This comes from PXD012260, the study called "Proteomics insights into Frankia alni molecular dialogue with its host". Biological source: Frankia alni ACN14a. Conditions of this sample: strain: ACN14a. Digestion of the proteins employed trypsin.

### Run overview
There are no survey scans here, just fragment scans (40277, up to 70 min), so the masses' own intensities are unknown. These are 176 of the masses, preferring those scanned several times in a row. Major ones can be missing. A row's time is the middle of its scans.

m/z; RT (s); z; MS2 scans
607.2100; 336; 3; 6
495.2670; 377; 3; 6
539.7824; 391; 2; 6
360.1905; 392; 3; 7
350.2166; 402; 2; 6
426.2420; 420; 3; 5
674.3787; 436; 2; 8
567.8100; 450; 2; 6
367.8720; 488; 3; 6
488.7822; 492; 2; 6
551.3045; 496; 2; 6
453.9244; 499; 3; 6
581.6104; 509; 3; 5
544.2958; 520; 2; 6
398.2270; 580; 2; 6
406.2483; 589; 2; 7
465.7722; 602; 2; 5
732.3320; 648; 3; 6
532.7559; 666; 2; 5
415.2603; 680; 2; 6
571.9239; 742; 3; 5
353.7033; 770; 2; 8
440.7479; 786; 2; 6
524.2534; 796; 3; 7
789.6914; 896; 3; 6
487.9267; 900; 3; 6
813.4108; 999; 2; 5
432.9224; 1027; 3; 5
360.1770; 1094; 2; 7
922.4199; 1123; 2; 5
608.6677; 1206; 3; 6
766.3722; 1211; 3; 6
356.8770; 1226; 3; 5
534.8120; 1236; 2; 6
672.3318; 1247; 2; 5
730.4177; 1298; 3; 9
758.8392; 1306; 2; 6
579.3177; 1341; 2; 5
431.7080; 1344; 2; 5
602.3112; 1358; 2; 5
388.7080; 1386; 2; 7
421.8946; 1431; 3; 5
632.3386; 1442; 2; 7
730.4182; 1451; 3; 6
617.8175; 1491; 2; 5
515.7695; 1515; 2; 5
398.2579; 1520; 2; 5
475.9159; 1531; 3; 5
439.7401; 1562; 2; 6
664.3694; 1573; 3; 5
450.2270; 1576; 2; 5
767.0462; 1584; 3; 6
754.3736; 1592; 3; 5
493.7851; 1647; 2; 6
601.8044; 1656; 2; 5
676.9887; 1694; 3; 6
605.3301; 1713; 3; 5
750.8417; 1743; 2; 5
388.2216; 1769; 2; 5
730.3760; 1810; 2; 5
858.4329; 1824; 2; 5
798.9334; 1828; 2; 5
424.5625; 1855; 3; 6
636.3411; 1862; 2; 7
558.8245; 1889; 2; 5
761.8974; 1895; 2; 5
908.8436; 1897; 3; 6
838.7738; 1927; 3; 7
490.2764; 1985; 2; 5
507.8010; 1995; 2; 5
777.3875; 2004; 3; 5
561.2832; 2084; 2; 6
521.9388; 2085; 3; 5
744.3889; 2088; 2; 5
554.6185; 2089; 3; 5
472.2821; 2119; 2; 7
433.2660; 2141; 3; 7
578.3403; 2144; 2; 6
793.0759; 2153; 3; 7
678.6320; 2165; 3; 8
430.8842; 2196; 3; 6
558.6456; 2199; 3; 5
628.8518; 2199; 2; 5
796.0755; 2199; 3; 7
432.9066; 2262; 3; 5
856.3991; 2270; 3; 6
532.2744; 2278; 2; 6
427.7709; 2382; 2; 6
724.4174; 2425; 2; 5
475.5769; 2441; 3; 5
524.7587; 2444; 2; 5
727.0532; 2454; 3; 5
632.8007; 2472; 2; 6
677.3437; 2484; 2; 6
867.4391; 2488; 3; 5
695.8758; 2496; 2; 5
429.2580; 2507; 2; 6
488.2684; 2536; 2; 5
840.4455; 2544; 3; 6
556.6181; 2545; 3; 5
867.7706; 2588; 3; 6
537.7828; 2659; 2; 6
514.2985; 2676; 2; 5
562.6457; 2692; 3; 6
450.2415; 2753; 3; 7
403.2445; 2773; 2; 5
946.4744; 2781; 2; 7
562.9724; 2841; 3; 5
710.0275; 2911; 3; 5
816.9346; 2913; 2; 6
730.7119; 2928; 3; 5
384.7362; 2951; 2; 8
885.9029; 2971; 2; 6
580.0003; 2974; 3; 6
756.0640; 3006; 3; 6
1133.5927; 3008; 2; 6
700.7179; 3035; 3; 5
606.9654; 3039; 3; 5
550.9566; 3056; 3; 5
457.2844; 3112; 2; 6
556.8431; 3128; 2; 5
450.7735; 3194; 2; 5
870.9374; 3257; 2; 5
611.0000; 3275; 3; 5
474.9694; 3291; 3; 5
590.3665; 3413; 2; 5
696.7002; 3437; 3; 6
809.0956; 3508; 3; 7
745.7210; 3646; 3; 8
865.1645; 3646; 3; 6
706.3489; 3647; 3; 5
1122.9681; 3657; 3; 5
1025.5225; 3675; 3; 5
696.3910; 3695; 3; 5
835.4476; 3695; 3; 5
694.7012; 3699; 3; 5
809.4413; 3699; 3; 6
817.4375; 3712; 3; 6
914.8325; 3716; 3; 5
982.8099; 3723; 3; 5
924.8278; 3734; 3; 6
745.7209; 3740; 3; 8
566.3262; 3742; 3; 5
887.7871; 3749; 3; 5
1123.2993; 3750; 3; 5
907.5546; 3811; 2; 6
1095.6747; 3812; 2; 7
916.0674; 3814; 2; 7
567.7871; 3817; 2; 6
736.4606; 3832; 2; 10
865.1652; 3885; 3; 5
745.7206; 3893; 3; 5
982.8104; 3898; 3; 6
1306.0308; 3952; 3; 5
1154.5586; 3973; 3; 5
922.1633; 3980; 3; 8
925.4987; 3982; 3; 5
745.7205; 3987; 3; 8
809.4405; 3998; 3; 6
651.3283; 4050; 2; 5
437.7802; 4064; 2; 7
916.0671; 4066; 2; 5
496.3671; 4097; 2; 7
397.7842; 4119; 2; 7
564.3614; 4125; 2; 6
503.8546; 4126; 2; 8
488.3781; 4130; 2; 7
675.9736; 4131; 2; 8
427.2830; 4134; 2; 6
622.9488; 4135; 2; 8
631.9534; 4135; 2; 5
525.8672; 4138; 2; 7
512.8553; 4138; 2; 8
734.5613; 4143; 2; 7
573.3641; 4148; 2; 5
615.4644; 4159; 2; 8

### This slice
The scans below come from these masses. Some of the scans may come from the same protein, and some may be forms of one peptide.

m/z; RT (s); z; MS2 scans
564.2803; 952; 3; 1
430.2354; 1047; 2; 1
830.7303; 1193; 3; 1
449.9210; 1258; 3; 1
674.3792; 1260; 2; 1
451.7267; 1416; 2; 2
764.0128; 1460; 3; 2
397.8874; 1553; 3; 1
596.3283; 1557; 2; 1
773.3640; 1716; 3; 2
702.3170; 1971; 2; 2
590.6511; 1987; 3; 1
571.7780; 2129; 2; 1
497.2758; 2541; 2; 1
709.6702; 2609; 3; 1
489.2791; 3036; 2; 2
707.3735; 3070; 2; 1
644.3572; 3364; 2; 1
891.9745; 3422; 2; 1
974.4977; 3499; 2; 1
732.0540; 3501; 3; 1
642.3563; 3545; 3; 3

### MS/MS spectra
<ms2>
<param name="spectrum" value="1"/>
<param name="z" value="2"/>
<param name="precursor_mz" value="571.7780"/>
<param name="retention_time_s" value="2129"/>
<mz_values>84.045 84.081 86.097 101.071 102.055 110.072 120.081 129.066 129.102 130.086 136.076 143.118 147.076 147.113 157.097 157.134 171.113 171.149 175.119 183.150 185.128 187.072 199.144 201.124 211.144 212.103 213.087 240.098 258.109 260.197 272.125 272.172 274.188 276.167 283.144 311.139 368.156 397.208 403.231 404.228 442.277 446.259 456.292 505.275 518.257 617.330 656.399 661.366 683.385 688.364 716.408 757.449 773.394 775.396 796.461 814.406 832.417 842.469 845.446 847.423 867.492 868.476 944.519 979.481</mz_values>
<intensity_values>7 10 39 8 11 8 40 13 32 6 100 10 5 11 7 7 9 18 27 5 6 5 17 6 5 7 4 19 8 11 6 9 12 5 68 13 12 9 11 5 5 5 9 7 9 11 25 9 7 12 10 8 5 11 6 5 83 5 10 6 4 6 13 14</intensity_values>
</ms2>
Peak labels:
84.045  E-H2O immonium
102.055  E immonium
120.081  F immonium
136.076  Y immonium
143.118  int. AV-CO
171.113  int. AV
175.119  y1+
274.188  y2+
283.144  a2+
311.139  b2+
403.231  y3+
518.257  y4+
617.330  y5+
688.364  y6+
775.396  y7+
814.406  y8-H2O+
832.417  y8+
979.481  y9+
Call: YFGSAVDEVR
ID confidence: 99%
Not ruled out: nothing close
Protein: Uncharacterized protein (FRAAL4189, Q0RI41)

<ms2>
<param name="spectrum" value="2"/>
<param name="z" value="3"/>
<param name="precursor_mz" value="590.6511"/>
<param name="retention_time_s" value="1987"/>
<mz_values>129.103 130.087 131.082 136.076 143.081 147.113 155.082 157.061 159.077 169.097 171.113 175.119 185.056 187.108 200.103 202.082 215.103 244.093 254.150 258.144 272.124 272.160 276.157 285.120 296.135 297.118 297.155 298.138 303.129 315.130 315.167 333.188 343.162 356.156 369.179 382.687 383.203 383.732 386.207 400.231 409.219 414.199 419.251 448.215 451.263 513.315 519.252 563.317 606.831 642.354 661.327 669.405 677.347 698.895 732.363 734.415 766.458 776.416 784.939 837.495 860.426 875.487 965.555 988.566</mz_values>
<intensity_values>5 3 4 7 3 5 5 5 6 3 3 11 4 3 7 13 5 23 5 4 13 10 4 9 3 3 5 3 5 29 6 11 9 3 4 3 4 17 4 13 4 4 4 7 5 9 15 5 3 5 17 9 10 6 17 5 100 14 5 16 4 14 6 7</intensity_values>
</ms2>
Peak labels:
129.103  y1-H2O+
130.087  y1-NH3+
147.113  y1+
185.056  b2-NH3+
202.082  b2+
258.144  y2-H2O+
276.157  y2+
285.120  b3-H2O+
296.135  int. ASH
303.129  b3+
315.167  int. SGAV
356.156  b4-H2O+
382.687  b8-H2O++
409.219  int. IASH
563.317  y11++
606.831  y12++
642.354  y13++
677.347  y7+
698.895  y14++
734.415  y15++
776.416  y8+
784.939  y16++
875.487  y9+
988.566  y10+
Call: SNTAIASHLVVSSGAVEK
ID confidence: 99%
Not ruled out: nothing close
Protein: Two-component system response regulator (FRAAL0089, Q0RUG9)
Likely interfering peptide: SAIYTTSDAQAAAADASR (3+, m/z 590.61): b2+ 159.077, y1+ 175.119, b3+ 272.160, y3+ 333.188, y4+ 448.215, y5+ 519.252, y7+ 661.327, y8+ 732.363, y9+ 860.426

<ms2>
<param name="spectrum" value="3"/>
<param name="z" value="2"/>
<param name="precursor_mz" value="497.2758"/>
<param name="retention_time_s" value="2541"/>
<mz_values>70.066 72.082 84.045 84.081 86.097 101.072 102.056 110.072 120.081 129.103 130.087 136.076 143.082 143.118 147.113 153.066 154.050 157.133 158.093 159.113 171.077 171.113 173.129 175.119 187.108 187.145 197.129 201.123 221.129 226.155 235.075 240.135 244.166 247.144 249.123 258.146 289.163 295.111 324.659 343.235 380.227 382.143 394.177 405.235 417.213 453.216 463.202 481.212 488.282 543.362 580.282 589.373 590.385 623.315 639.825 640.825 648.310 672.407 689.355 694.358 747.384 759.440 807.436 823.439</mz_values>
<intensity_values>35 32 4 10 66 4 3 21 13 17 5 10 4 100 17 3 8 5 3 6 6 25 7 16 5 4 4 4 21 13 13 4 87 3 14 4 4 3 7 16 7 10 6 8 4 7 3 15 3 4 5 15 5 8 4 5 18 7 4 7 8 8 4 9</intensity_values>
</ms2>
Peak labels:
70.066  P immonium
72.082  V immonium
84.081  K-NH3 immonium
86.097  L/I immonium
120.081  F immonium
129.103  y1-H2O+
130.087  y1-NH3+
143.118  a2+
147.113  y1+
171.113  b2+
173.129  int. LS-CO
197.129  int. VP
201.123  int. LS
226.155  y2-H2O+
235.075  int. SM[Oxidation]
240.135  b3-H2O+
244.166  y2+
247.144  int. FV
258.146  b3+
295.111  int. M[Oxidation]F
343.235  y3+
382.143  int. SM[Oxidation]F
394.177  int. M[Oxidation]FV
481.212  int. SM[Oxidation]FV
589.373  y5+
672.407  y6-CH4SO+
759.440  y7-CH4SO+
823.439  y7+
Call: GLSM[Oxidation]FVVPK
ID confidence: 99%
Not ruled out: nothing close
Protein: Broad-specificity linear acyl-CoA dehydrogenase FadE5 (FRAAL0066, Q0RUJ1)

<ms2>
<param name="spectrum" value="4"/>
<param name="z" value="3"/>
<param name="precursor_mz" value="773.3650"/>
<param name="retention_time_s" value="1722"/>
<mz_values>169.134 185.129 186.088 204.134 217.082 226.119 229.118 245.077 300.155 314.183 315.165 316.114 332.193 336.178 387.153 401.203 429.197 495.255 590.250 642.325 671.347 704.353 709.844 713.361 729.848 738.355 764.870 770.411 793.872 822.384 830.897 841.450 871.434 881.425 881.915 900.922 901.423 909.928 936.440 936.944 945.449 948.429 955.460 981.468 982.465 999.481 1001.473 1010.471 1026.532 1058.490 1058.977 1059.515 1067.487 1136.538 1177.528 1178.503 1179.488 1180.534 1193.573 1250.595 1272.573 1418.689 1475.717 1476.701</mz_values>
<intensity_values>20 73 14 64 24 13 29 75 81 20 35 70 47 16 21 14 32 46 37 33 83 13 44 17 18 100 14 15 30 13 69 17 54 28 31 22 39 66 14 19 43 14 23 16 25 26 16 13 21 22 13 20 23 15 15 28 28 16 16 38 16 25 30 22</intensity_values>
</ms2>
Peak labels:
185.129  b2+
186.088  int. GQ
204.134  y2+
217.082  int. DE-CO
226.119  int. GPA
229.118  int. LD
245.077  int. DE
300.155  b3+
314.183  y3-H2O+
315.165  y3-NH3+
316.114  int. DEA
332.193  y3+
401.203  a4+
429.197  b4+
495.255  y4+
642.325  y5+
709.844  y14++
713.361  y6+
729.848  y15-NH3++
738.355  y15++
793.872  y16-NH3++
822.384  y17-NH3++
830.897  y17++
871.434  y8+
881.425  y18++
900.922  y19-H2O++
901.423  y19-NH3++
909.928  y19++
936.440  y20-H2O++
936.944  y20-NH3++
945.449  y20++
981.468  y9-H2O+
982.465  y9-NH3+
999.481  y9+
1058.490  y22-H2O++
1058.977  y22-NH3++
1067.487  y22++
1136.538  y10+
1193.573  y11+
1250.595  y12+
1418.689  y14+
1475.717  y15+
Call: ALDEAGTGQGPAGGHQGTAFYQGK
ID confidence: 99%
Not ruled out: nothing close
Protein: Broad-specificity linear acyl-CoA dehydrogenase FadE5 (FRAAL0066, Q0RUJ1)

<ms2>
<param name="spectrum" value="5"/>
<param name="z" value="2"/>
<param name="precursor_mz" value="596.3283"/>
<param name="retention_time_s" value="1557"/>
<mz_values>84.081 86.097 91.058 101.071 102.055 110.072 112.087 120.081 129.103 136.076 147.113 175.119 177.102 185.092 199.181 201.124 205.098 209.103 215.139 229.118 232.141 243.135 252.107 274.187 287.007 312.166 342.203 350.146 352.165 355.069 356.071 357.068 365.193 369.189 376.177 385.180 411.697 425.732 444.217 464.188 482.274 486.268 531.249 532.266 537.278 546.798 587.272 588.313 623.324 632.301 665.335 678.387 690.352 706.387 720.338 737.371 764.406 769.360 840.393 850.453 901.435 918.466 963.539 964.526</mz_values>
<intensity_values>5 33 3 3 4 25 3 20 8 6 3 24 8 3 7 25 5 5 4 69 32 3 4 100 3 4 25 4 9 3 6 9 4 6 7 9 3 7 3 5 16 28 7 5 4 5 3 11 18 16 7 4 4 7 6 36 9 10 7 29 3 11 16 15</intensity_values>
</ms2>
Peak labels:
86.097  L/I immonium
102.055  E immonium
110.072  H immonium
112.087  R-NH3 immonium
175.119  y1+
201.124  a2+
215.139  int. EI-CO
229.118  b2+
243.135  int. EI
252.107  int. NH
274.187  y2+
312.166  y5++
342.203  b3+
350.146  int. HPD
365.193  int. INH
369.189  y6++
425.732  y7++
464.188  int. NHPD
482.274  y8++
486.268  y4+
546.798  y9++
623.324  y5+
706.387  b6+
720.338  y6-NH3+
737.371  y6+
850.453  y7+
901.435  b8-NH3+
918.466  b8+
963.539  y8+
Call: VEIINHPDVR
ID confidence: 99%
Not ruled out: nothing close
Protein: Broad-specificity linear acyl-CoA dehydrogenase FadE5 (FRAAL0066, Q0RUJ1)
Likely interfering peptide: QTSIVQAQYR (2+, m/z 597.32): y4+ 537.278, y5+ 665.335, y6+ 764.406, y8+ 964.526

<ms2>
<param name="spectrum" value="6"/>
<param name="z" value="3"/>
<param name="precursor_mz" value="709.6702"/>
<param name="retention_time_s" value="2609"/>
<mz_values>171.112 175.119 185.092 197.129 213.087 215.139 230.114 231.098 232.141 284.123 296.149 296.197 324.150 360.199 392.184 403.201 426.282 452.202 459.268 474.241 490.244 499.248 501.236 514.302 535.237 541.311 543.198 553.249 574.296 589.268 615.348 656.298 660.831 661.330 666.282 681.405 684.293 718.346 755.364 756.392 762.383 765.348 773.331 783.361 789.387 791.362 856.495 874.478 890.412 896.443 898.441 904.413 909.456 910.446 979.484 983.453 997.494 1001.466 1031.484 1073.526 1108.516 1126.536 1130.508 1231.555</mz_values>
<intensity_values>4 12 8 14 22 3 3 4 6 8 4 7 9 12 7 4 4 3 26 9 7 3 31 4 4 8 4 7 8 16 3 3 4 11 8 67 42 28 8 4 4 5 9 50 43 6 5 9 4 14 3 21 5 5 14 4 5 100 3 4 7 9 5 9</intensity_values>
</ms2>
Peak labels:
175.119  y1+
185.092  int. PD-CO
197.129  int. LT-H2O
213.087  int. PD
215.139  int. LT
230.114  int. GAT
231.098  int. TE
232.141  y2+
284.123  int. PDA
296.149  a2+
360.199  y4+
392.184  b7++
403.201  int. ATMV
452.202  b4+
459.268  y5+
490.244  b9-H2O++
499.248  b9++
501.236  y11++
535.237  b5-H2O+
553.249  b5+
574.296  y6+
656.298  a6+
661.330  y7+
666.282  b6-H2O+
684.293  b6+
718.346  y8+
755.364  a7+
765.348  b7-H2O+
783.361  b7+
789.387  y9+
896.443  b8+
904.413  y10+
979.484  b9-H2O+
983.453  y11-H2O+
997.494  b9+
1001.466  y11+
1108.516  b10-H2O+
1126.536  b10+
1130.508  y12+
1231.555  y13+
Call: HWGATMVLTEPDAGSDVGAGR
ID confidence: 99%
Not ruled out: nothing close
Protein: Broad-specificity linear acyl-CoA dehydrogenase FadE5 (FRAAL0066, Q0RUJ1)

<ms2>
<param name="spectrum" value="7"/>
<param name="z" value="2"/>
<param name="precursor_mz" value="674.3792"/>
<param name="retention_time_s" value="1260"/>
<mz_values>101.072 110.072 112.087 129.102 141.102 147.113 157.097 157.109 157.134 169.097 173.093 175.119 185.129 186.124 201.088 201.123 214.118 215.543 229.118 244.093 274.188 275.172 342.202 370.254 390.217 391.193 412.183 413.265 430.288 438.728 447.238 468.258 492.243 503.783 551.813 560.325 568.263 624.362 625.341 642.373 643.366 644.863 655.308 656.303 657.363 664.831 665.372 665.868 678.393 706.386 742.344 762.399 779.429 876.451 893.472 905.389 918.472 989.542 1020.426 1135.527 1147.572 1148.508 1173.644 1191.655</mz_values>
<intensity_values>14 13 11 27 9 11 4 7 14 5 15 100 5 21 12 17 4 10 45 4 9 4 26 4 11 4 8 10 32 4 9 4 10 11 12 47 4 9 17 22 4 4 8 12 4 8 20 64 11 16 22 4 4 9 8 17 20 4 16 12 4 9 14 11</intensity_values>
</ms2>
Relative to scan 5, the neutral mass is about 156.10 Da heavier. The peaks in common include that scan's b2+, b3+, b6+, b8+ and y1+. Shifted by that mass, divided by the ion's charge: scan 5's y2+ to 430.288 (y3+ here), y4+ to 642.373 (y5+ here), y5+ to 779.429 (y6+ here), y5++ to 390.217 (y6++ here), y6+ to 893.472 (y7+ here).
Peak labels:
110.072  H immonium
112.087  R-NH3 immonium
157.109  y1-H2O+
175.119  y1+
201.123  a2+
229.118  b2+
342.202  b3+
390.217  y6++
413.265  y3-NH3+
430.288  y3+
438.728  y7-NH3++
447.238  y7++
468.258  int. PDVR
503.783  y8++
551.813  y9-NH3++
560.325  y9++
624.362  y5-H2O+
625.341  y5-NH3+
642.373  y5+
665.372  precursor-H2O++
665.868  precursor-NH3++
678.393  a6+
706.386  b6+
762.399  y6-NH3+
779.429  y6+
876.451  y7-NH3+
893.472  y7+
918.472  b8+
989.542  y8-NH3+
1173.644  b10+
Call: VEIINHPDVRR
ID confidence: 99%
Not ruled out: nothing close
Protein: Broad-specificity linear acyl-CoA dehydrogenase FadE5 (FRAAL0066, Q0RUJ1)
Likely interfering peptide: AEQDYSYTSER (2+, m/z 674.79): b2+ 201.088, y3+ 391.193, y4+ 492.243, y5+ 655.308, y6+ 742.344, y8+ 1020.426

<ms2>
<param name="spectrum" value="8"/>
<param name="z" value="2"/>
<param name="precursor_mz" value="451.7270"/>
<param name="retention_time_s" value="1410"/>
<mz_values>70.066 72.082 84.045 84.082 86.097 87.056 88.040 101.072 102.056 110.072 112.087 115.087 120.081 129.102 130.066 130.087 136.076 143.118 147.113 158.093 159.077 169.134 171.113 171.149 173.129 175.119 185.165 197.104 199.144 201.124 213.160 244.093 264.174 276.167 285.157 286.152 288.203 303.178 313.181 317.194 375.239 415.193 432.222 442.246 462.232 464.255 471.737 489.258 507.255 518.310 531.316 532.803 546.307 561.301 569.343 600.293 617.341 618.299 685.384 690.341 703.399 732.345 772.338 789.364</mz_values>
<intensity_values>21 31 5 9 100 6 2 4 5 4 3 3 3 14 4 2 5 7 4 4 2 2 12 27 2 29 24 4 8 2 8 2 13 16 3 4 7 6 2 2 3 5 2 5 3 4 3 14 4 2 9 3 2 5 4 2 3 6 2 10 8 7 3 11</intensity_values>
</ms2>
Peak labels:
84.045  E-H2O immonium
86.097  L/I immonium
87.056  N immonium
101.072  Q immonium
102.056  E immonium
112.087  R-NH3 immonium
143.118  a2+
158.093  y1-NH3+
171.113  b2+
175.119  y1+
285.157  b3+
286.152  y2-NH3+
303.178  y2+
489.258  y3+
600.293  y4-H2O+
618.299  y4+
732.345  y5+
772.338  y6-NH3+
789.364  y6+
Call: LGNEWQR
ID confidence: 99%
Not ruled out: nothing close
Protein: Broad-specificity linear acyl-CoA dehydrogenase FadE5 (FRAAL0066, Q0RUJ1)

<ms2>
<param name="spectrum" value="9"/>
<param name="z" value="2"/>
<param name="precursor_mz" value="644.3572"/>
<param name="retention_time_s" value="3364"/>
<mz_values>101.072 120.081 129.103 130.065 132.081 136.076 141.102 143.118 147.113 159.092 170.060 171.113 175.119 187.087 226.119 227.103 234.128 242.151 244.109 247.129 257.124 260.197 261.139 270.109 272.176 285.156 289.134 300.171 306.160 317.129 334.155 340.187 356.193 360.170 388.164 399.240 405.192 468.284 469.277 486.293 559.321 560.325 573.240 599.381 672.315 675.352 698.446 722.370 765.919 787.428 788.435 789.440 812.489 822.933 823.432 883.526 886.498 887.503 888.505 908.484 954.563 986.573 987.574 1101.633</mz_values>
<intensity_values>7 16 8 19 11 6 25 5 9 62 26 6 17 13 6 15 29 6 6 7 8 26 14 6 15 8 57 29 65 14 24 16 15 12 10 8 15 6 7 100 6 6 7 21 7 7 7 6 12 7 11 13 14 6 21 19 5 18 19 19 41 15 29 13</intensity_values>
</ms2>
Peak labels:
120.081  F immonium
129.103  y1-H2O+
147.113  y1+
159.092  W immonium
227.103  int. PE
257.124  int. AAN
260.197  y2+
285.156  int. ANV
306.160  a2+
334.155  b2+
340.187  int. LPE
356.193  int. AANV
405.192  b3+
468.284  y4-H2O+
486.293  y4+
573.240  b5-NH3+
599.381  y5+
672.315  b6-NH3+
698.446  y6+
812.489  y7+
883.526  y8+
954.563  y9+
1101.633  y10+
Call: WFAANVLPELK
ID confidence: 99%
Not ruled out: nothing close
Protein: Broad-specificity linear acyl-CoA dehydrogenase FadE5 (FRAAL0066, Q0RUJ1)
Likely interfering peptide: LWVVIDEAALR (2+, m/z 642.87): y1+ 175.119, b2+ 300.171, b3+ 399.240, y5+ 559.321, y7+ 787.428, y8+ 886.498

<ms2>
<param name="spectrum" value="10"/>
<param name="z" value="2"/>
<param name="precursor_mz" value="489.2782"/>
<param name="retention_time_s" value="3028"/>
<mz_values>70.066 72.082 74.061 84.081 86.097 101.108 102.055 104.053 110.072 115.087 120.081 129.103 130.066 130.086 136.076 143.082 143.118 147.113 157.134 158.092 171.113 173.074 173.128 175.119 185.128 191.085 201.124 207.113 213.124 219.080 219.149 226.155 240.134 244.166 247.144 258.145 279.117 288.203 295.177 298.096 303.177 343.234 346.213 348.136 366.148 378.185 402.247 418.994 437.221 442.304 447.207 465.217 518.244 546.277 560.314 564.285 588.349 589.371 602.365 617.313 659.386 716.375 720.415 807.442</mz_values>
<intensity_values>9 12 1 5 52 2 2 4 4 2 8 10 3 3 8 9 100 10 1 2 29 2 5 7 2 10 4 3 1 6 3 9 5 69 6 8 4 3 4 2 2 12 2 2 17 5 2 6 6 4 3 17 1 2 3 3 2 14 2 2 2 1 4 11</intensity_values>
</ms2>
Against scan 3, the neutral mass is about 16.00 Da lighter. The peaks in common include that scan's b2+, b3+, y1+, y2+, y3+ and y5+. Shifted by that mass: that scan's y7+ to 807.442.
Peak labels:
70.066  P immonium
72.082  V immonium
84.081  K-NH3 immonium
86.097  L/I immonium
101.108  K immonium
104.053  M immonium
120.081  F immonium
129.103  y1-H2O+
130.086  y1-NH3+
143.118  a2+
147.113  y1+
171.113  b2+
173.128  int. LS-CO
191.085  int. SM-CO
201.124  int. LS
219.080  int. SM
219.149  int. FV-CO
226.155  y2-H2O+
240.134  b3-H2O+
244.166  y2+
247.144  int. FV
258.145  b3+
279.117  int. MF
343.234  y3+
346.213  int. FVV
348.136  int. SMF-H2O
366.148  int. SMF
378.185  int. MFV
442.304  y4+
465.217  int. SMFV
518.244  b5-H2O+
589.371  y5+
617.313  b6-H2O+
716.375  b7-H2O+
720.415  y6+
807.442  y7+
Call: GLSMFVVPK
ID confidence: 99%
Not ruled out: nothing close
Protein: Broad-specificity linear acyl-CoA dehydrogenase FadE5 (FRAAL0066, Q0RUJ1)

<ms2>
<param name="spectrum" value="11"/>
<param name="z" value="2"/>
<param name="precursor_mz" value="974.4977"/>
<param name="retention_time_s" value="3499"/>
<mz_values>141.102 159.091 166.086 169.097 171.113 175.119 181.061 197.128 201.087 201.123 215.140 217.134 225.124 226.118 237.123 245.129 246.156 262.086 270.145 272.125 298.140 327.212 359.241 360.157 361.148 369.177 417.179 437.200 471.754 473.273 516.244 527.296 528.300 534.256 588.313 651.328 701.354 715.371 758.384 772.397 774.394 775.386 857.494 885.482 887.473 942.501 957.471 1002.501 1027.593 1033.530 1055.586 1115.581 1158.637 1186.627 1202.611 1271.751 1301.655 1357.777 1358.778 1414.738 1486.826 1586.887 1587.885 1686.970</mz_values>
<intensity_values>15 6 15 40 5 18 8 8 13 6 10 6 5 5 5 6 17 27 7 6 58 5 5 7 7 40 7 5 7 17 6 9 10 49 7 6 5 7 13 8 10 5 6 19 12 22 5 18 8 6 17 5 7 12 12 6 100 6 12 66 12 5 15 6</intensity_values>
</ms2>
Peak labels:
141.102  int. PA-CO
166.086  y1+
169.097  int. PA
171.113  int. AV
201.087  int. AE
237.123  y2+
272.125  int. AEA
298.140  int. PAE
327.212  b3+
360.157  int. LMD
369.177  int. PAEA
417.179  int. GLMD
437.200  y4+
471.754  b10++
516.244  y5-H2O+
527.296  b5+
528.300  b11++
534.256  y5+
651.328  b13++
715.371  b7+
772.397  b8+
885.482  b9+
942.501  b10+
1027.593  a11+
1055.586  b11+
1158.637  a12+
1186.627  b12+
1301.655  b13+
1414.738  b14+
Call: RAVAESTGLGLMDLPAEAF
ID confidence: 99%
Not ruled out: nothing close
Protein: Broad-specificity linear acyl-CoA dehydrogenase FadE5 (FRAAL0066, Q0RUJ1)

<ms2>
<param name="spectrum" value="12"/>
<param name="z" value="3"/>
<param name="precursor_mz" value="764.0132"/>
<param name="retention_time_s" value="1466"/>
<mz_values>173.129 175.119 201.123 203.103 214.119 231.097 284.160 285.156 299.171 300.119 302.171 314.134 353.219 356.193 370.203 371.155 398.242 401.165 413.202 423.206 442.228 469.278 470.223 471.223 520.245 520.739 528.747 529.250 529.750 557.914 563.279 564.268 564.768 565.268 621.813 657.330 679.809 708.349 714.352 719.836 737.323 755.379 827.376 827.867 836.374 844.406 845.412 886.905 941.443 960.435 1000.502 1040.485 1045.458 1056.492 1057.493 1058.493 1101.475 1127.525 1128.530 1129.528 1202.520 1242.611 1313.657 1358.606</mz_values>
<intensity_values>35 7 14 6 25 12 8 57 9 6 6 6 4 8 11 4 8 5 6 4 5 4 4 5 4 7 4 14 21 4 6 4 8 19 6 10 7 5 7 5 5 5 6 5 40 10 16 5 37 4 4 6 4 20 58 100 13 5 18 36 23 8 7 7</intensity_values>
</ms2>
Peak labels:
173.129  a2+
175.119  y1+
201.123  b2+
284.160  b3-H2O+
302.171  b3+
314.134  int. PTD
371.155  int. PTDG
413.202  b4-H2O+
470.223  int. PTDGV
471.223  y9++
563.279  y5+
679.809  y13++
737.323  y14++
827.867  y16-NH3++
836.374  y16++
886.905  y17++
941.443  y9+
1045.458  y20++
1101.475  y10+
1202.520  y11+
1358.606  y13+
Call: SITESTPTDGVTC[Carbamidomethyl]PSGHAETSR
ID confidence: 99%
Not ruled out: nothing close
Protein: Uncharacterized protein (FRAAL0719, Q0RSR7)
Likely interfering peptide: VNALAPDHTATAGMR (2+, m/z 762.88): b2+ 214.119, b3+ 285.156, b4+ 398.242, b5+ 469.278, y8+ 844.406, y10+ 1056.492, y11+ 1127.525

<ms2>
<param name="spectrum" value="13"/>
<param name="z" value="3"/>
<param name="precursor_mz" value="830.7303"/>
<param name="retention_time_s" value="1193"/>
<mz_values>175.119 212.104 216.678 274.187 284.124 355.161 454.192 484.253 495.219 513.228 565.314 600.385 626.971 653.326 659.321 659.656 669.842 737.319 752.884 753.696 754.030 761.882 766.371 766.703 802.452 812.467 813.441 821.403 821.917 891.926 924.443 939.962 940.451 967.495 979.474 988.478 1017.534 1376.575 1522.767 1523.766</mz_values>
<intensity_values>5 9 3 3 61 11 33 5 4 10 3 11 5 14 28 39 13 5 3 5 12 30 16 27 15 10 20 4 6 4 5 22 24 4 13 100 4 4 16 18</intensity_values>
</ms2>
Peak labels:
212.104  b3-H2O+
284.124  int. PAD
355.161  int. APAD
454.192  int. PPGSD
495.219  b6-H2O+
513.228  b6+
600.385  y5+
669.842  y13++
752.884  y15-H2O++
753.696  y23+++
754.030  y23+++ iso1
761.882  y15++
802.452  y7+
939.962  y19++
979.474  y20-H2O++
988.478  y20++
1017.534  y10+
1522.767  y15+
1523.766  y15+ iso1
Call: GTAPADPPGSDPSPSHGSASDLSRPK picked at isotope +2
ID confidence: 90%
Not ruled out: nothing close
Protein: Integral membrane protein putative ribonuclease domain (FRAAL1172, Q0RRI5)

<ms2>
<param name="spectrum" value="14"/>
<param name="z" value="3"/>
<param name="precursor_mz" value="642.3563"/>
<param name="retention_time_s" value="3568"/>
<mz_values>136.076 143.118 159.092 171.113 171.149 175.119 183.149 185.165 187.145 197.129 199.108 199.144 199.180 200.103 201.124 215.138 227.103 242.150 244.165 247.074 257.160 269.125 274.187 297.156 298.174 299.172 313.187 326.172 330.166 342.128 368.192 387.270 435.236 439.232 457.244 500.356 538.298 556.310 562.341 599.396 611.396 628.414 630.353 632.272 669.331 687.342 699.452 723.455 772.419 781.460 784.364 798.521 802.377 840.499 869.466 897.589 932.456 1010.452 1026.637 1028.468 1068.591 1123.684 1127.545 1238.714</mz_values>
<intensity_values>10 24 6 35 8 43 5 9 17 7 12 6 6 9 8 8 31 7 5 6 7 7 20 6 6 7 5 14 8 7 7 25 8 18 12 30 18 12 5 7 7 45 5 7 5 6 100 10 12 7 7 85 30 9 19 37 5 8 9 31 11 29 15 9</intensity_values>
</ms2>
Peak labels:
143.118  a2+
171.113  b2+
171.149  int. VV-CO
175.119  y1+
199.108  int. PE-CO
199.144  int. VV
200.103  int. AQ
201.124  int. TV
227.103  int. PE
242.150  b3+
247.074  int. MD
257.160  y2-NH3+
274.187  y2+
299.172  b4+
313.187  int. AQL
326.172  int. PEV
342.128  int. DPE
387.270  y3+
439.232  b6-H2O+
457.244  b6+
500.356  y4+
538.298  b7-H2O+
556.310  b7+
562.341  y10++
628.414  y5+
699.452  y6+
784.364  b9-H2O+
798.521  y7+
802.377  b9+
869.466  y17-NH3++
897.589  y8+
1010.452  b11-H2O+
1026.637  y9+
1028.468  b11+
1123.684  y10+
1127.545  b12+
1238.714  y11+
Call: VAAGGTVMDPEVVAQLLVR
ID confidence: 99%
Not ruled out: nothing close
Protein: Two-component system response regulator (FRAAL0089, Q0RUG9)

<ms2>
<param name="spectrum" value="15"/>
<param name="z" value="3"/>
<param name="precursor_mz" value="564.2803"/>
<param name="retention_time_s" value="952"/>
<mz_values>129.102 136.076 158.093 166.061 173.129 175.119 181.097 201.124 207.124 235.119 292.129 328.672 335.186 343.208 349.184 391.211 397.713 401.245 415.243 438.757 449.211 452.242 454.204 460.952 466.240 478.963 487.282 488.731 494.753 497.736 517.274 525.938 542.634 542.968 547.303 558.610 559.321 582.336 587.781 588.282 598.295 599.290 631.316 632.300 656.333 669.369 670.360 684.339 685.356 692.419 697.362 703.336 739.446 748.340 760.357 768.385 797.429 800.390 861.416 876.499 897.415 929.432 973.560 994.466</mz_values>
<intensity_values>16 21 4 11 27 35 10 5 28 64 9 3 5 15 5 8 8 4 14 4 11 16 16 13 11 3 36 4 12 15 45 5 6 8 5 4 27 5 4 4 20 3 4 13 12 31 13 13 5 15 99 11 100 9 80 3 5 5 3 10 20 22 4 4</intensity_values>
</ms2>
Peak labels:
158.093  y1-NH3+
175.119  y1+
349.184  b7++
391.211  int. VPHG
397.713  b8++
449.211  y9++
466.240  b9++
488.731  y10-H2O++
494.753  b10++
497.736  y10++
517.274  y5+
525.938  y16+++
558.610  precursor-NH3+++
587.781  b12++
588.282  b12++ iso1
598.295  b6+
631.316  y13++
632.300  y6+
669.369  a7+
697.362  b7+
703.336  y7+
760.357  y8+
897.415  y9+
994.466  y10+
Call: DASRPAVPHGADSPSAR
ID confidence: 98%
Not ruled out: nothing close
Protein: Integral membrane protein putative ribonuclease domain (FRAAL1172, Q0RRI5)
Likely interfering peptide: TVEGSPTDPAR (2+, m/z 565.28): b2+ 201.124, y3+ 343.208, y6+ 656.333, y8+ 800.390, y9+ 929.432

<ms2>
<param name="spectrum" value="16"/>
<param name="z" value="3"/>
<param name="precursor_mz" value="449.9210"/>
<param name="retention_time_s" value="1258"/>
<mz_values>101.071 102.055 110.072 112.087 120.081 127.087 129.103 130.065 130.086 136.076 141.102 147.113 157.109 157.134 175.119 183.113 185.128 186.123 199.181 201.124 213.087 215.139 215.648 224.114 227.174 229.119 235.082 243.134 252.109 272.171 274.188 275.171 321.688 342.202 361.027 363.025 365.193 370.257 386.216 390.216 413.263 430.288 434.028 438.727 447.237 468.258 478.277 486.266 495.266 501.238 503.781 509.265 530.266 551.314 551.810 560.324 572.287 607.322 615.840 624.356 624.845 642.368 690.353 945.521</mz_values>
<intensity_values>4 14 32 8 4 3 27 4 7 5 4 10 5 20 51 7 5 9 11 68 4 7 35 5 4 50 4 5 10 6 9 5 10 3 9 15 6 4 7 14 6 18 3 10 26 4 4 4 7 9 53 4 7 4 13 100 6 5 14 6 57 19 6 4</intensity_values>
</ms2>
Same neutral mass as scan 7, at another charge and at about the same time. Recurring here: that scan's b3+, y1+, y3+, y5+, y6++, y7++, y8++ and y9++.
Peak labels:
102.055  E immonium
110.072  H immonium
112.087  R-NH3 immonium
157.109  y1-H2O+
175.119  y1+
199.181  int. II-CO
201.124  a2+
213.087  int. PD
215.139  int. EI-CO
215.648  y3++
224.114  int. NH-CO
227.174  int. II
229.119  b2+
243.134  int. EI
252.109  int. NH
321.688  y5++
342.202  b3+
365.193  int. INH
390.216  y6++
413.263  y3-NH3+
430.288  y3+
438.727  y7-NH3++
447.237  y7++
468.258  int. PDVR
478.277  int. IINH
495.266  y8-NH3++
503.781  y8++
551.314  b5-H2O+
551.810  y9-NH3++
560.324  y9++
615.840  y10-H2O++
624.356  y5-H2O+
624.845  y10++
642.368  y5+
Call: VEIINHPDVRR
ID confidence: 99%
Not ruled out: nothing close
Protein: Broad-specificity linear acyl-CoA dehydrogenase FadE5 (FRAAL0066, Q0RUJ1)

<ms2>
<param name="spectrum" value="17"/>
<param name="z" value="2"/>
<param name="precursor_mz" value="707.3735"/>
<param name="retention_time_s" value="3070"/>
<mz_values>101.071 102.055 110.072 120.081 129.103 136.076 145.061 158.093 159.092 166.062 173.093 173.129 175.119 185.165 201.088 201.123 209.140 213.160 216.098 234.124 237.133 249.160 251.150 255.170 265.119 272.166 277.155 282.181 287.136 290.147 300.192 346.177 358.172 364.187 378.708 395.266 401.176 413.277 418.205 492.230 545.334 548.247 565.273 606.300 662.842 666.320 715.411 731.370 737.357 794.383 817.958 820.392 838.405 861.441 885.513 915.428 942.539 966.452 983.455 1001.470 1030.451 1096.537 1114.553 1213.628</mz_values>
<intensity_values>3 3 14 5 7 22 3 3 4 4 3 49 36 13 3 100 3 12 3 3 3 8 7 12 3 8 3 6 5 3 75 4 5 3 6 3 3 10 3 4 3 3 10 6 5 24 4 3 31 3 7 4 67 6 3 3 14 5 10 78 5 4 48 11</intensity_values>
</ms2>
Peak labels:
101.071  Q immonium
120.081  F immonium
136.076  Y immonium
158.093  y1-NH3+
173.129  a2+
175.119  y1+
185.165  int. LV-CO
201.123  b2+
213.160  int. LV
249.160  int. LY-CO
265.119  int. YT
277.155  int. LY
282.181  b3-H2O+
290.147  y2+
300.192  b3+
395.266  b4-H2O+
401.176  y3-NH3+
413.277  b4+
418.205  y3+
492.230  y8-H2O++
548.247  y4-NH3+
565.273  y4+
666.320  y5+
737.357  y6+
820.392  y7-H2O+
838.405  y7+
983.455  y8-H2O+
1001.470  y8+
1096.537  y9-H2O+
1114.553  y9+
1213.628  y10+
Call: SLVLYTATFQDR
ID confidence: 99%
Not ruled out: nothing close
Protein: Broad-specificity linear acyl-CoA dehydrogenase FadE5 (FRAAL0066, Q0RUJ1)
Likely interfering peptide: ATNALGGLGLVEAAR (2+, m/z 706.90): b2+ 173.093, b3+ 287.136, b4+ 358.172, y7+ 715.411, y9+ 885.513, y10+ 942.539

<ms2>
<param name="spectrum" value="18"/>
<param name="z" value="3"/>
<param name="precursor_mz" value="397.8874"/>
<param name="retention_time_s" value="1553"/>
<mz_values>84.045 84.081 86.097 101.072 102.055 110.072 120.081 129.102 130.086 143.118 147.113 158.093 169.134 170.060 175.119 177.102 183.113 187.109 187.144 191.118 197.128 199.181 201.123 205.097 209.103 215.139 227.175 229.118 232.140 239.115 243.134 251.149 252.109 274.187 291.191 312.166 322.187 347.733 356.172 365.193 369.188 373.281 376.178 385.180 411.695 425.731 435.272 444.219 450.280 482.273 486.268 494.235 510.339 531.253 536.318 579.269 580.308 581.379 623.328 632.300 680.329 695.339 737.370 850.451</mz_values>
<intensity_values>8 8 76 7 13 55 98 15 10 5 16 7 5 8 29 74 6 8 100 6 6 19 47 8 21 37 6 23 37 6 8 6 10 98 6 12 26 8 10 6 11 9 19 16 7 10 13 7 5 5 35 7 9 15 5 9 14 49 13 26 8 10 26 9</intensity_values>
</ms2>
Same neutral mass as scan 5, in a different charge state and at about the same time. Shared peaks include scan 5's y4+, y5+, y5++, y6+, y6++, y7+, y7++ and y8++.
Peak labels:
84.045  E-H2O immonium
86.097  L/I immonium
102.055  E immonium
110.072  H immonium
158.093  y1-NH3+
175.119  y1+
201.123  a2+
229.118  b2+
274.187  y2+
312.166  y5++
365.193  int. INH
369.188  y6++
425.731  y7++
482.273  y8++
486.268  y4+
623.328  y5+
737.370  y6+
850.451  y7+
Call: VEIINHPDVR
ID confidence: 99%
Not ruled out: nothing close
Protein: Broad-specificity linear acyl-CoA dehydrogenase FadE5 (FRAAL0066, Q0RUJ1)
Likely interfering peptide: TLAHLLK (2+, m/z 398.26): y1+ 147.113, b2+ 215.139, y3+ 373.281, y4+ 510.339, b5+ 536.318, y5+ 581.379

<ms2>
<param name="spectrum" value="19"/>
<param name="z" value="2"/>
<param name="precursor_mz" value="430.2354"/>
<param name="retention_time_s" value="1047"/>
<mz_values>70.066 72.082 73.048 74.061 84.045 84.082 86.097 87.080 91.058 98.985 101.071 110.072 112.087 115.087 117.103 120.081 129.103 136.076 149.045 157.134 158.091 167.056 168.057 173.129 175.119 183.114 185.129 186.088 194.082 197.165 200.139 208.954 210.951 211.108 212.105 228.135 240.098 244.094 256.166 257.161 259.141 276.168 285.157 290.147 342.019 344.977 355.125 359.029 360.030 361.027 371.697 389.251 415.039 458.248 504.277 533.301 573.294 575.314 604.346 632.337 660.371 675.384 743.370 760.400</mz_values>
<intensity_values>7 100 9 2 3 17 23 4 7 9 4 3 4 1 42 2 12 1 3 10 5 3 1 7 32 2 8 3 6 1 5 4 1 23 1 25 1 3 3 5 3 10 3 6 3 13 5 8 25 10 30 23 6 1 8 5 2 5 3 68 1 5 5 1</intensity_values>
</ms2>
Peak labels:
72.082  V immonium
74.061  T immonium
84.045  Q-NH3 immonium
86.097  L/I immonium
101.071  Q immonium
112.087  R-NH3 immonium
158.091  y1-NH3+
175.119  y1+
186.088  int. QG
200.139  a2+
211.108  b2-NH3+
228.135  b2+
244.094  int. GAD
257.161  a3+
259.141  y2-NH3+
276.168  y2+
285.157  b3+
371.697  y7-H2O++
389.251  y3+
504.277  y4+
575.314  y5+
632.337  y6+
743.370  y7-NH3+
760.400  y7+
Call: VQGADLTR
ID confidence: 99%
Not ruled out: nothing close
Protein: Broad-specificity linear acyl-CoA dehydrogenase FadE5 (FRAAL0066, Q0RUJ1)
Likely interfering peptide: LAAASTAVR (2+, m/z 430.25): b2+ 185.129, b3+ 256.166, y5+ 533.301, y6+ 604.346, y7+ 675.384

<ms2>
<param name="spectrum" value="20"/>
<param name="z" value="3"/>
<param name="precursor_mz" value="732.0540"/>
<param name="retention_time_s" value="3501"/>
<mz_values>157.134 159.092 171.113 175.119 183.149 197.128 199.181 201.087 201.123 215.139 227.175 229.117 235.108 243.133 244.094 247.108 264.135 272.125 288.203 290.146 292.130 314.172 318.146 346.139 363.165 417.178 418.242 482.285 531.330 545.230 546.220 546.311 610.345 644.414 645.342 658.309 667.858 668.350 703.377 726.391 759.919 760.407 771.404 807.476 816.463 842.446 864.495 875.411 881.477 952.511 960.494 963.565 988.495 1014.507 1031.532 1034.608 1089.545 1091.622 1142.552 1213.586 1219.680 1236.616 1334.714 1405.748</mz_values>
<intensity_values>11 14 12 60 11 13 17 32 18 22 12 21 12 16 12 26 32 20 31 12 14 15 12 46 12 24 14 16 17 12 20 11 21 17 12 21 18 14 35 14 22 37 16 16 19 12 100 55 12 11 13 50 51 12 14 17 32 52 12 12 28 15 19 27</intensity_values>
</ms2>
Peak labels:
171.113  int. AV
175.119  y1+
199.181  int. LL-CO
201.087  int. AE
215.139  int. EL-CO
227.175  int. LL
235.108  int. YA
243.133  int. EL
244.094  int. ADG
264.135  a2+
272.125  int. AAE
290.146  y2+
292.130  b2+
314.172  int. AEL
346.139  b3-NH3+
363.165  b3+
417.178  b4-NH3+
418.242  y3+
482.285  y8++
531.330  y4+
545.230  b5-H2O+
546.220  b5-NH3+
546.311  y10++
610.345  y12++
644.414  y5+
667.858  y13++
703.377  y14++
759.919  y15++
771.404  b7-H2O+
807.476  y6+
816.463  y16++
842.446  b8-H2O+
864.495  y7+
963.565  y8+
1034.608  y9+
1091.622  y10+
1142.552  b12-H2O+
1213.586  b13-H2O+
1219.680  y12+
1334.714  y13+
1405.748  y14+
Call: QYAAELLADGAGAVGYLLKDR
ID confidence: 99%
Not ruled out: nothing close
Protein: Two-component system response regulator (FRAAL0089, Q0RUG9)
Likely interfering peptide: LDFTLDDIEDLR (2+, m/z 732.87): b2+ 229.117, y2+ 288.203, y7+ 875.411, y8+ 988.495, y9+ 1089.545, y10+ 1236.616

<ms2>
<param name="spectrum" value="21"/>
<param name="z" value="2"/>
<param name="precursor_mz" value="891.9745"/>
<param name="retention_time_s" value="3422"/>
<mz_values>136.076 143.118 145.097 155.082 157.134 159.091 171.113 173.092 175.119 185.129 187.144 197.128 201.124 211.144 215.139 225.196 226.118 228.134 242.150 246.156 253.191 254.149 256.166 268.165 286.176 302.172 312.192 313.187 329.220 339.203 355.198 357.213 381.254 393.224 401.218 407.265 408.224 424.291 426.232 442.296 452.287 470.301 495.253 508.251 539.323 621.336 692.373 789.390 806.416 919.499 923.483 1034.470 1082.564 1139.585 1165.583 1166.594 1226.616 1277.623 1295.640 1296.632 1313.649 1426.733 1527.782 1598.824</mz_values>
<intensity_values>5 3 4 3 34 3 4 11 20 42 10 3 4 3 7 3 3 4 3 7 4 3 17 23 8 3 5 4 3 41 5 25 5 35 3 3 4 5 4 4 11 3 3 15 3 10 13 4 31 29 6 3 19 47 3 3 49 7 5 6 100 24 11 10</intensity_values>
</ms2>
Peak labels:
136.076  Y immonium
145.097  int. AT-CO
155.082  int. AT-H2O
157.134  a2+
173.092  int. AT
175.119  y1+
185.129  b2+
187.144  int. TL-CO
197.128  int. TL-H2O
201.124  int. LS
215.139  int. TL
228.134  int. LN
246.156  y2+
256.166  b3+
268.165  int. IAT-H2O
286.176  int. IAT
302.172  int. TLS
329.220  a4+
339.203  b4-H2O+
357.213  b4+
393.224  y3+
452.287  b5-H2O+
470.301  b5+
508.251  y4+
539.323  b6-H2O+
621.336  y5+
692.373  y6+
789.390  y7-NH3+
806.416  y7+
919.499  y8+
1082.564  y9+
1139.585  y10+
1226.616  y11+
1295.640  y12-H2O+
1296.632  y12-NH3+
1313.649  y12+
1426.733  y13+
1527.782  y14+
1598.824  y15+
Call: AIATLSSGYLNALDFAR
ID confidence: 99%
Not ruled out: nothing close
Protein: Broad-specificity linear acyl-CoA dehydrogenase FadE5 (FRAAL0066, Q0RUJ1)

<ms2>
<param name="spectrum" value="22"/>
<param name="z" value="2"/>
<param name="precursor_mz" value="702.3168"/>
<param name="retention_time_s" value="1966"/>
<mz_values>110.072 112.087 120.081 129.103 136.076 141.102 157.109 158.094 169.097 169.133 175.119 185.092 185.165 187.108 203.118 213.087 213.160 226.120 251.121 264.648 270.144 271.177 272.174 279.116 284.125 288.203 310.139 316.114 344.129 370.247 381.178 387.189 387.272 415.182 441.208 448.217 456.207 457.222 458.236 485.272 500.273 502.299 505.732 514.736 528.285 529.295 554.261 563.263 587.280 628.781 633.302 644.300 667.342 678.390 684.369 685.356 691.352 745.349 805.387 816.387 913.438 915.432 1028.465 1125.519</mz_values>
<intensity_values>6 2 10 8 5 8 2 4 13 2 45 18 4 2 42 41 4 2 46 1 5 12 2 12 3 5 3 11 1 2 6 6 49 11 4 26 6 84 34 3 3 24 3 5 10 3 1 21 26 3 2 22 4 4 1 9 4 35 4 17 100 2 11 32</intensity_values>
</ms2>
Peak labels:
112.087  R-NH3 immonium
120.081  F immonium
141.102  int. PA-CO
157.109  y1-H2O+
158.094  y1-NH3+
169.097  int. PA
175.119  y1+
185.092  int. PD-CO
213.087  int. PD
251.121  a2+
270.144  int. PAT
279.116  b2+
284.125  int. DPA
310.139  int. PDP
344.129  int. MPD
381.178  int. PDPA
441.208  y4-NH3+
448.217  y9-H2O++
456.207  int. PATGE
457.222  y9++
458.236  y4+
505.732  y10-H2O++
514.736  y10++
554.261  y11-H2O++
563.263  y11++
587.280  y5+
628.781  y12++
644.300  y6+
745.349  y7+
816.387  y8+
913.438  y9+
1028.465  y10+
1125.519  y11+
Call: FMPDPATGEPGER
ID confidence: 99%
Not ruled out: nothing close
Protein: Broad-specificity linear acyl-CoA dehydrogenase FadE5 (FRAAL0066, Q0RUJ1)

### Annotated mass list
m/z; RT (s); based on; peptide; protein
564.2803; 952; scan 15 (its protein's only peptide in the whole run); DASRPAVPHGADSPSAR; Integral membrane protein putative ribonuclease domain (Q0RRI5) (rests on one peptide)
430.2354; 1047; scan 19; VQGADLTR; Broad-specificity linear acyl-CoA dehydrogenase FadE5 (Q0RUJ1)
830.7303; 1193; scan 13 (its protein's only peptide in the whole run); GTAPADPPGSDPSPSHGSASDLSRPK picked at isotope +2; Integral membrane protein putative ribonuclease domain (Q0RRI5) (rests on one peptide)
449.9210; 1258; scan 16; VEIINHPDVRR; Broad-specificity linear acyl-CoA dehydrogenase FadE5 (Q0RUJ1)
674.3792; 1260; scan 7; VEIINHPDVRR; Broad-specificity linear acyl-CoA dehydrogenase FadE5 (Q0RUJ1)
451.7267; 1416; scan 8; LGNEWQR; Broad-specificity linear acyl-CoA dehydrogenase FadE5 (Q0RUJ1)
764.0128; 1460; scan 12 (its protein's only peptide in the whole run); SITESTPTDGVTC[Carbamidomethyl]PSGHAETSR; Uncharacterized protein (Q0RSR7) (rests on one peptide)
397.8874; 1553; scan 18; VEIINHPDVR; Broad-specificity linear acyl-CoA dehydrogenase FadE5 (Q0RUJ1)
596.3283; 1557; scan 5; VEIINHPDVR; Broad-specificity linear acyl-CoA dehydrogenase FadE5 (Q0RUJ1)
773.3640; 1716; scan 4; ALDEAGTGQGPAGGHQGTAFYQGK; Broad-specificity linear acyl-CoA dehydrogenase FadE5 (Q0RUJ1)
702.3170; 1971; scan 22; FMPDPATGEPGER; Broad-specificity linear acyl-CoA dehydrogenase FadE5 (Q0RUJ1)
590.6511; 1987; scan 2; SNTAIASHLVVSSGAVEK; Two-component system response regulator (Q0RUG9)
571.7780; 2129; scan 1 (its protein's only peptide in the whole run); YFGSAVDEVR; Uncharacterized protein (Q0RI41) (rests on one peptide)
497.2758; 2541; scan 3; GLSM[Oxidation]FVVPK; Broad-specificity linear acyl-CoA dehydrogenase FadE5 (Q0RUJ1)
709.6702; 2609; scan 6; HWGATMVLTEPDAGSDVGAGR; Broad-specificity linear acyl-CoA dehydrogenase FadE5 (Q0RUJ1)
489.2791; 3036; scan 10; GLSMFVVPK; Broad-specificity linear acyl-CoA dehydrogenase FadE5 (Q0RUJ1)
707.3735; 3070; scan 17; SLVLYTATFQDR; Broad-specificity linear acyl-CoA dehydrogenase FadE5 (Q0RUJ1)
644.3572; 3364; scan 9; WFAANVLPELK; Broad-specificity linear acyl-CoA dehydrogenase FadE5 (Q0RUJ1)
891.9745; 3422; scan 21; AIATLSSGYLNALDFAR; Broad-specificity linear acyl-CoA dehydrogenase FadE5 (Q0RUJ1)
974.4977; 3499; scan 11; RAVAESTGLGLMDLPAEAF; Broad-specificity linear acyl-CoA dehydrogenase FadE5 (Q0RUJ1)
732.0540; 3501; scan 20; QYAAELLADGAGAVGYLLKDR; Two-component system response regulator (Q0RUG9)
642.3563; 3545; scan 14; VAAGGTVMDPEVVAQLLVR; Two-component system response regulator (Q0RUG9)

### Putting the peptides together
- Scans 2, 14 and 20: 3 peptides of Two-component system response regulator (FRAAL0089, Q0RUG9). These scans cover residues 89-109, 123-141 and 167-184 of its 214 residues.
- Scans 3, 4, 5, 6, 7, 8, 9, 10, 11, 16, 17, 18, 19, 21 and 22: 12 peptides of Broad-specificity linear acyl-CoA dehydrogenase FadE5 (FRAAL0066, Q0RUJ1). These scans cover residues 192-198, 208-228, 276-297, 357-373, 376-383, 392-402, 416-427, 607-630, 636-646 and 649-667 of its 667 residues.
- Scans 13 and 15: 2 peptides of Integral membrane protein putative ribonuclease domain (FRAAL1172, Q0RRI5). These scans cover residues 318-360 of its 417 residues.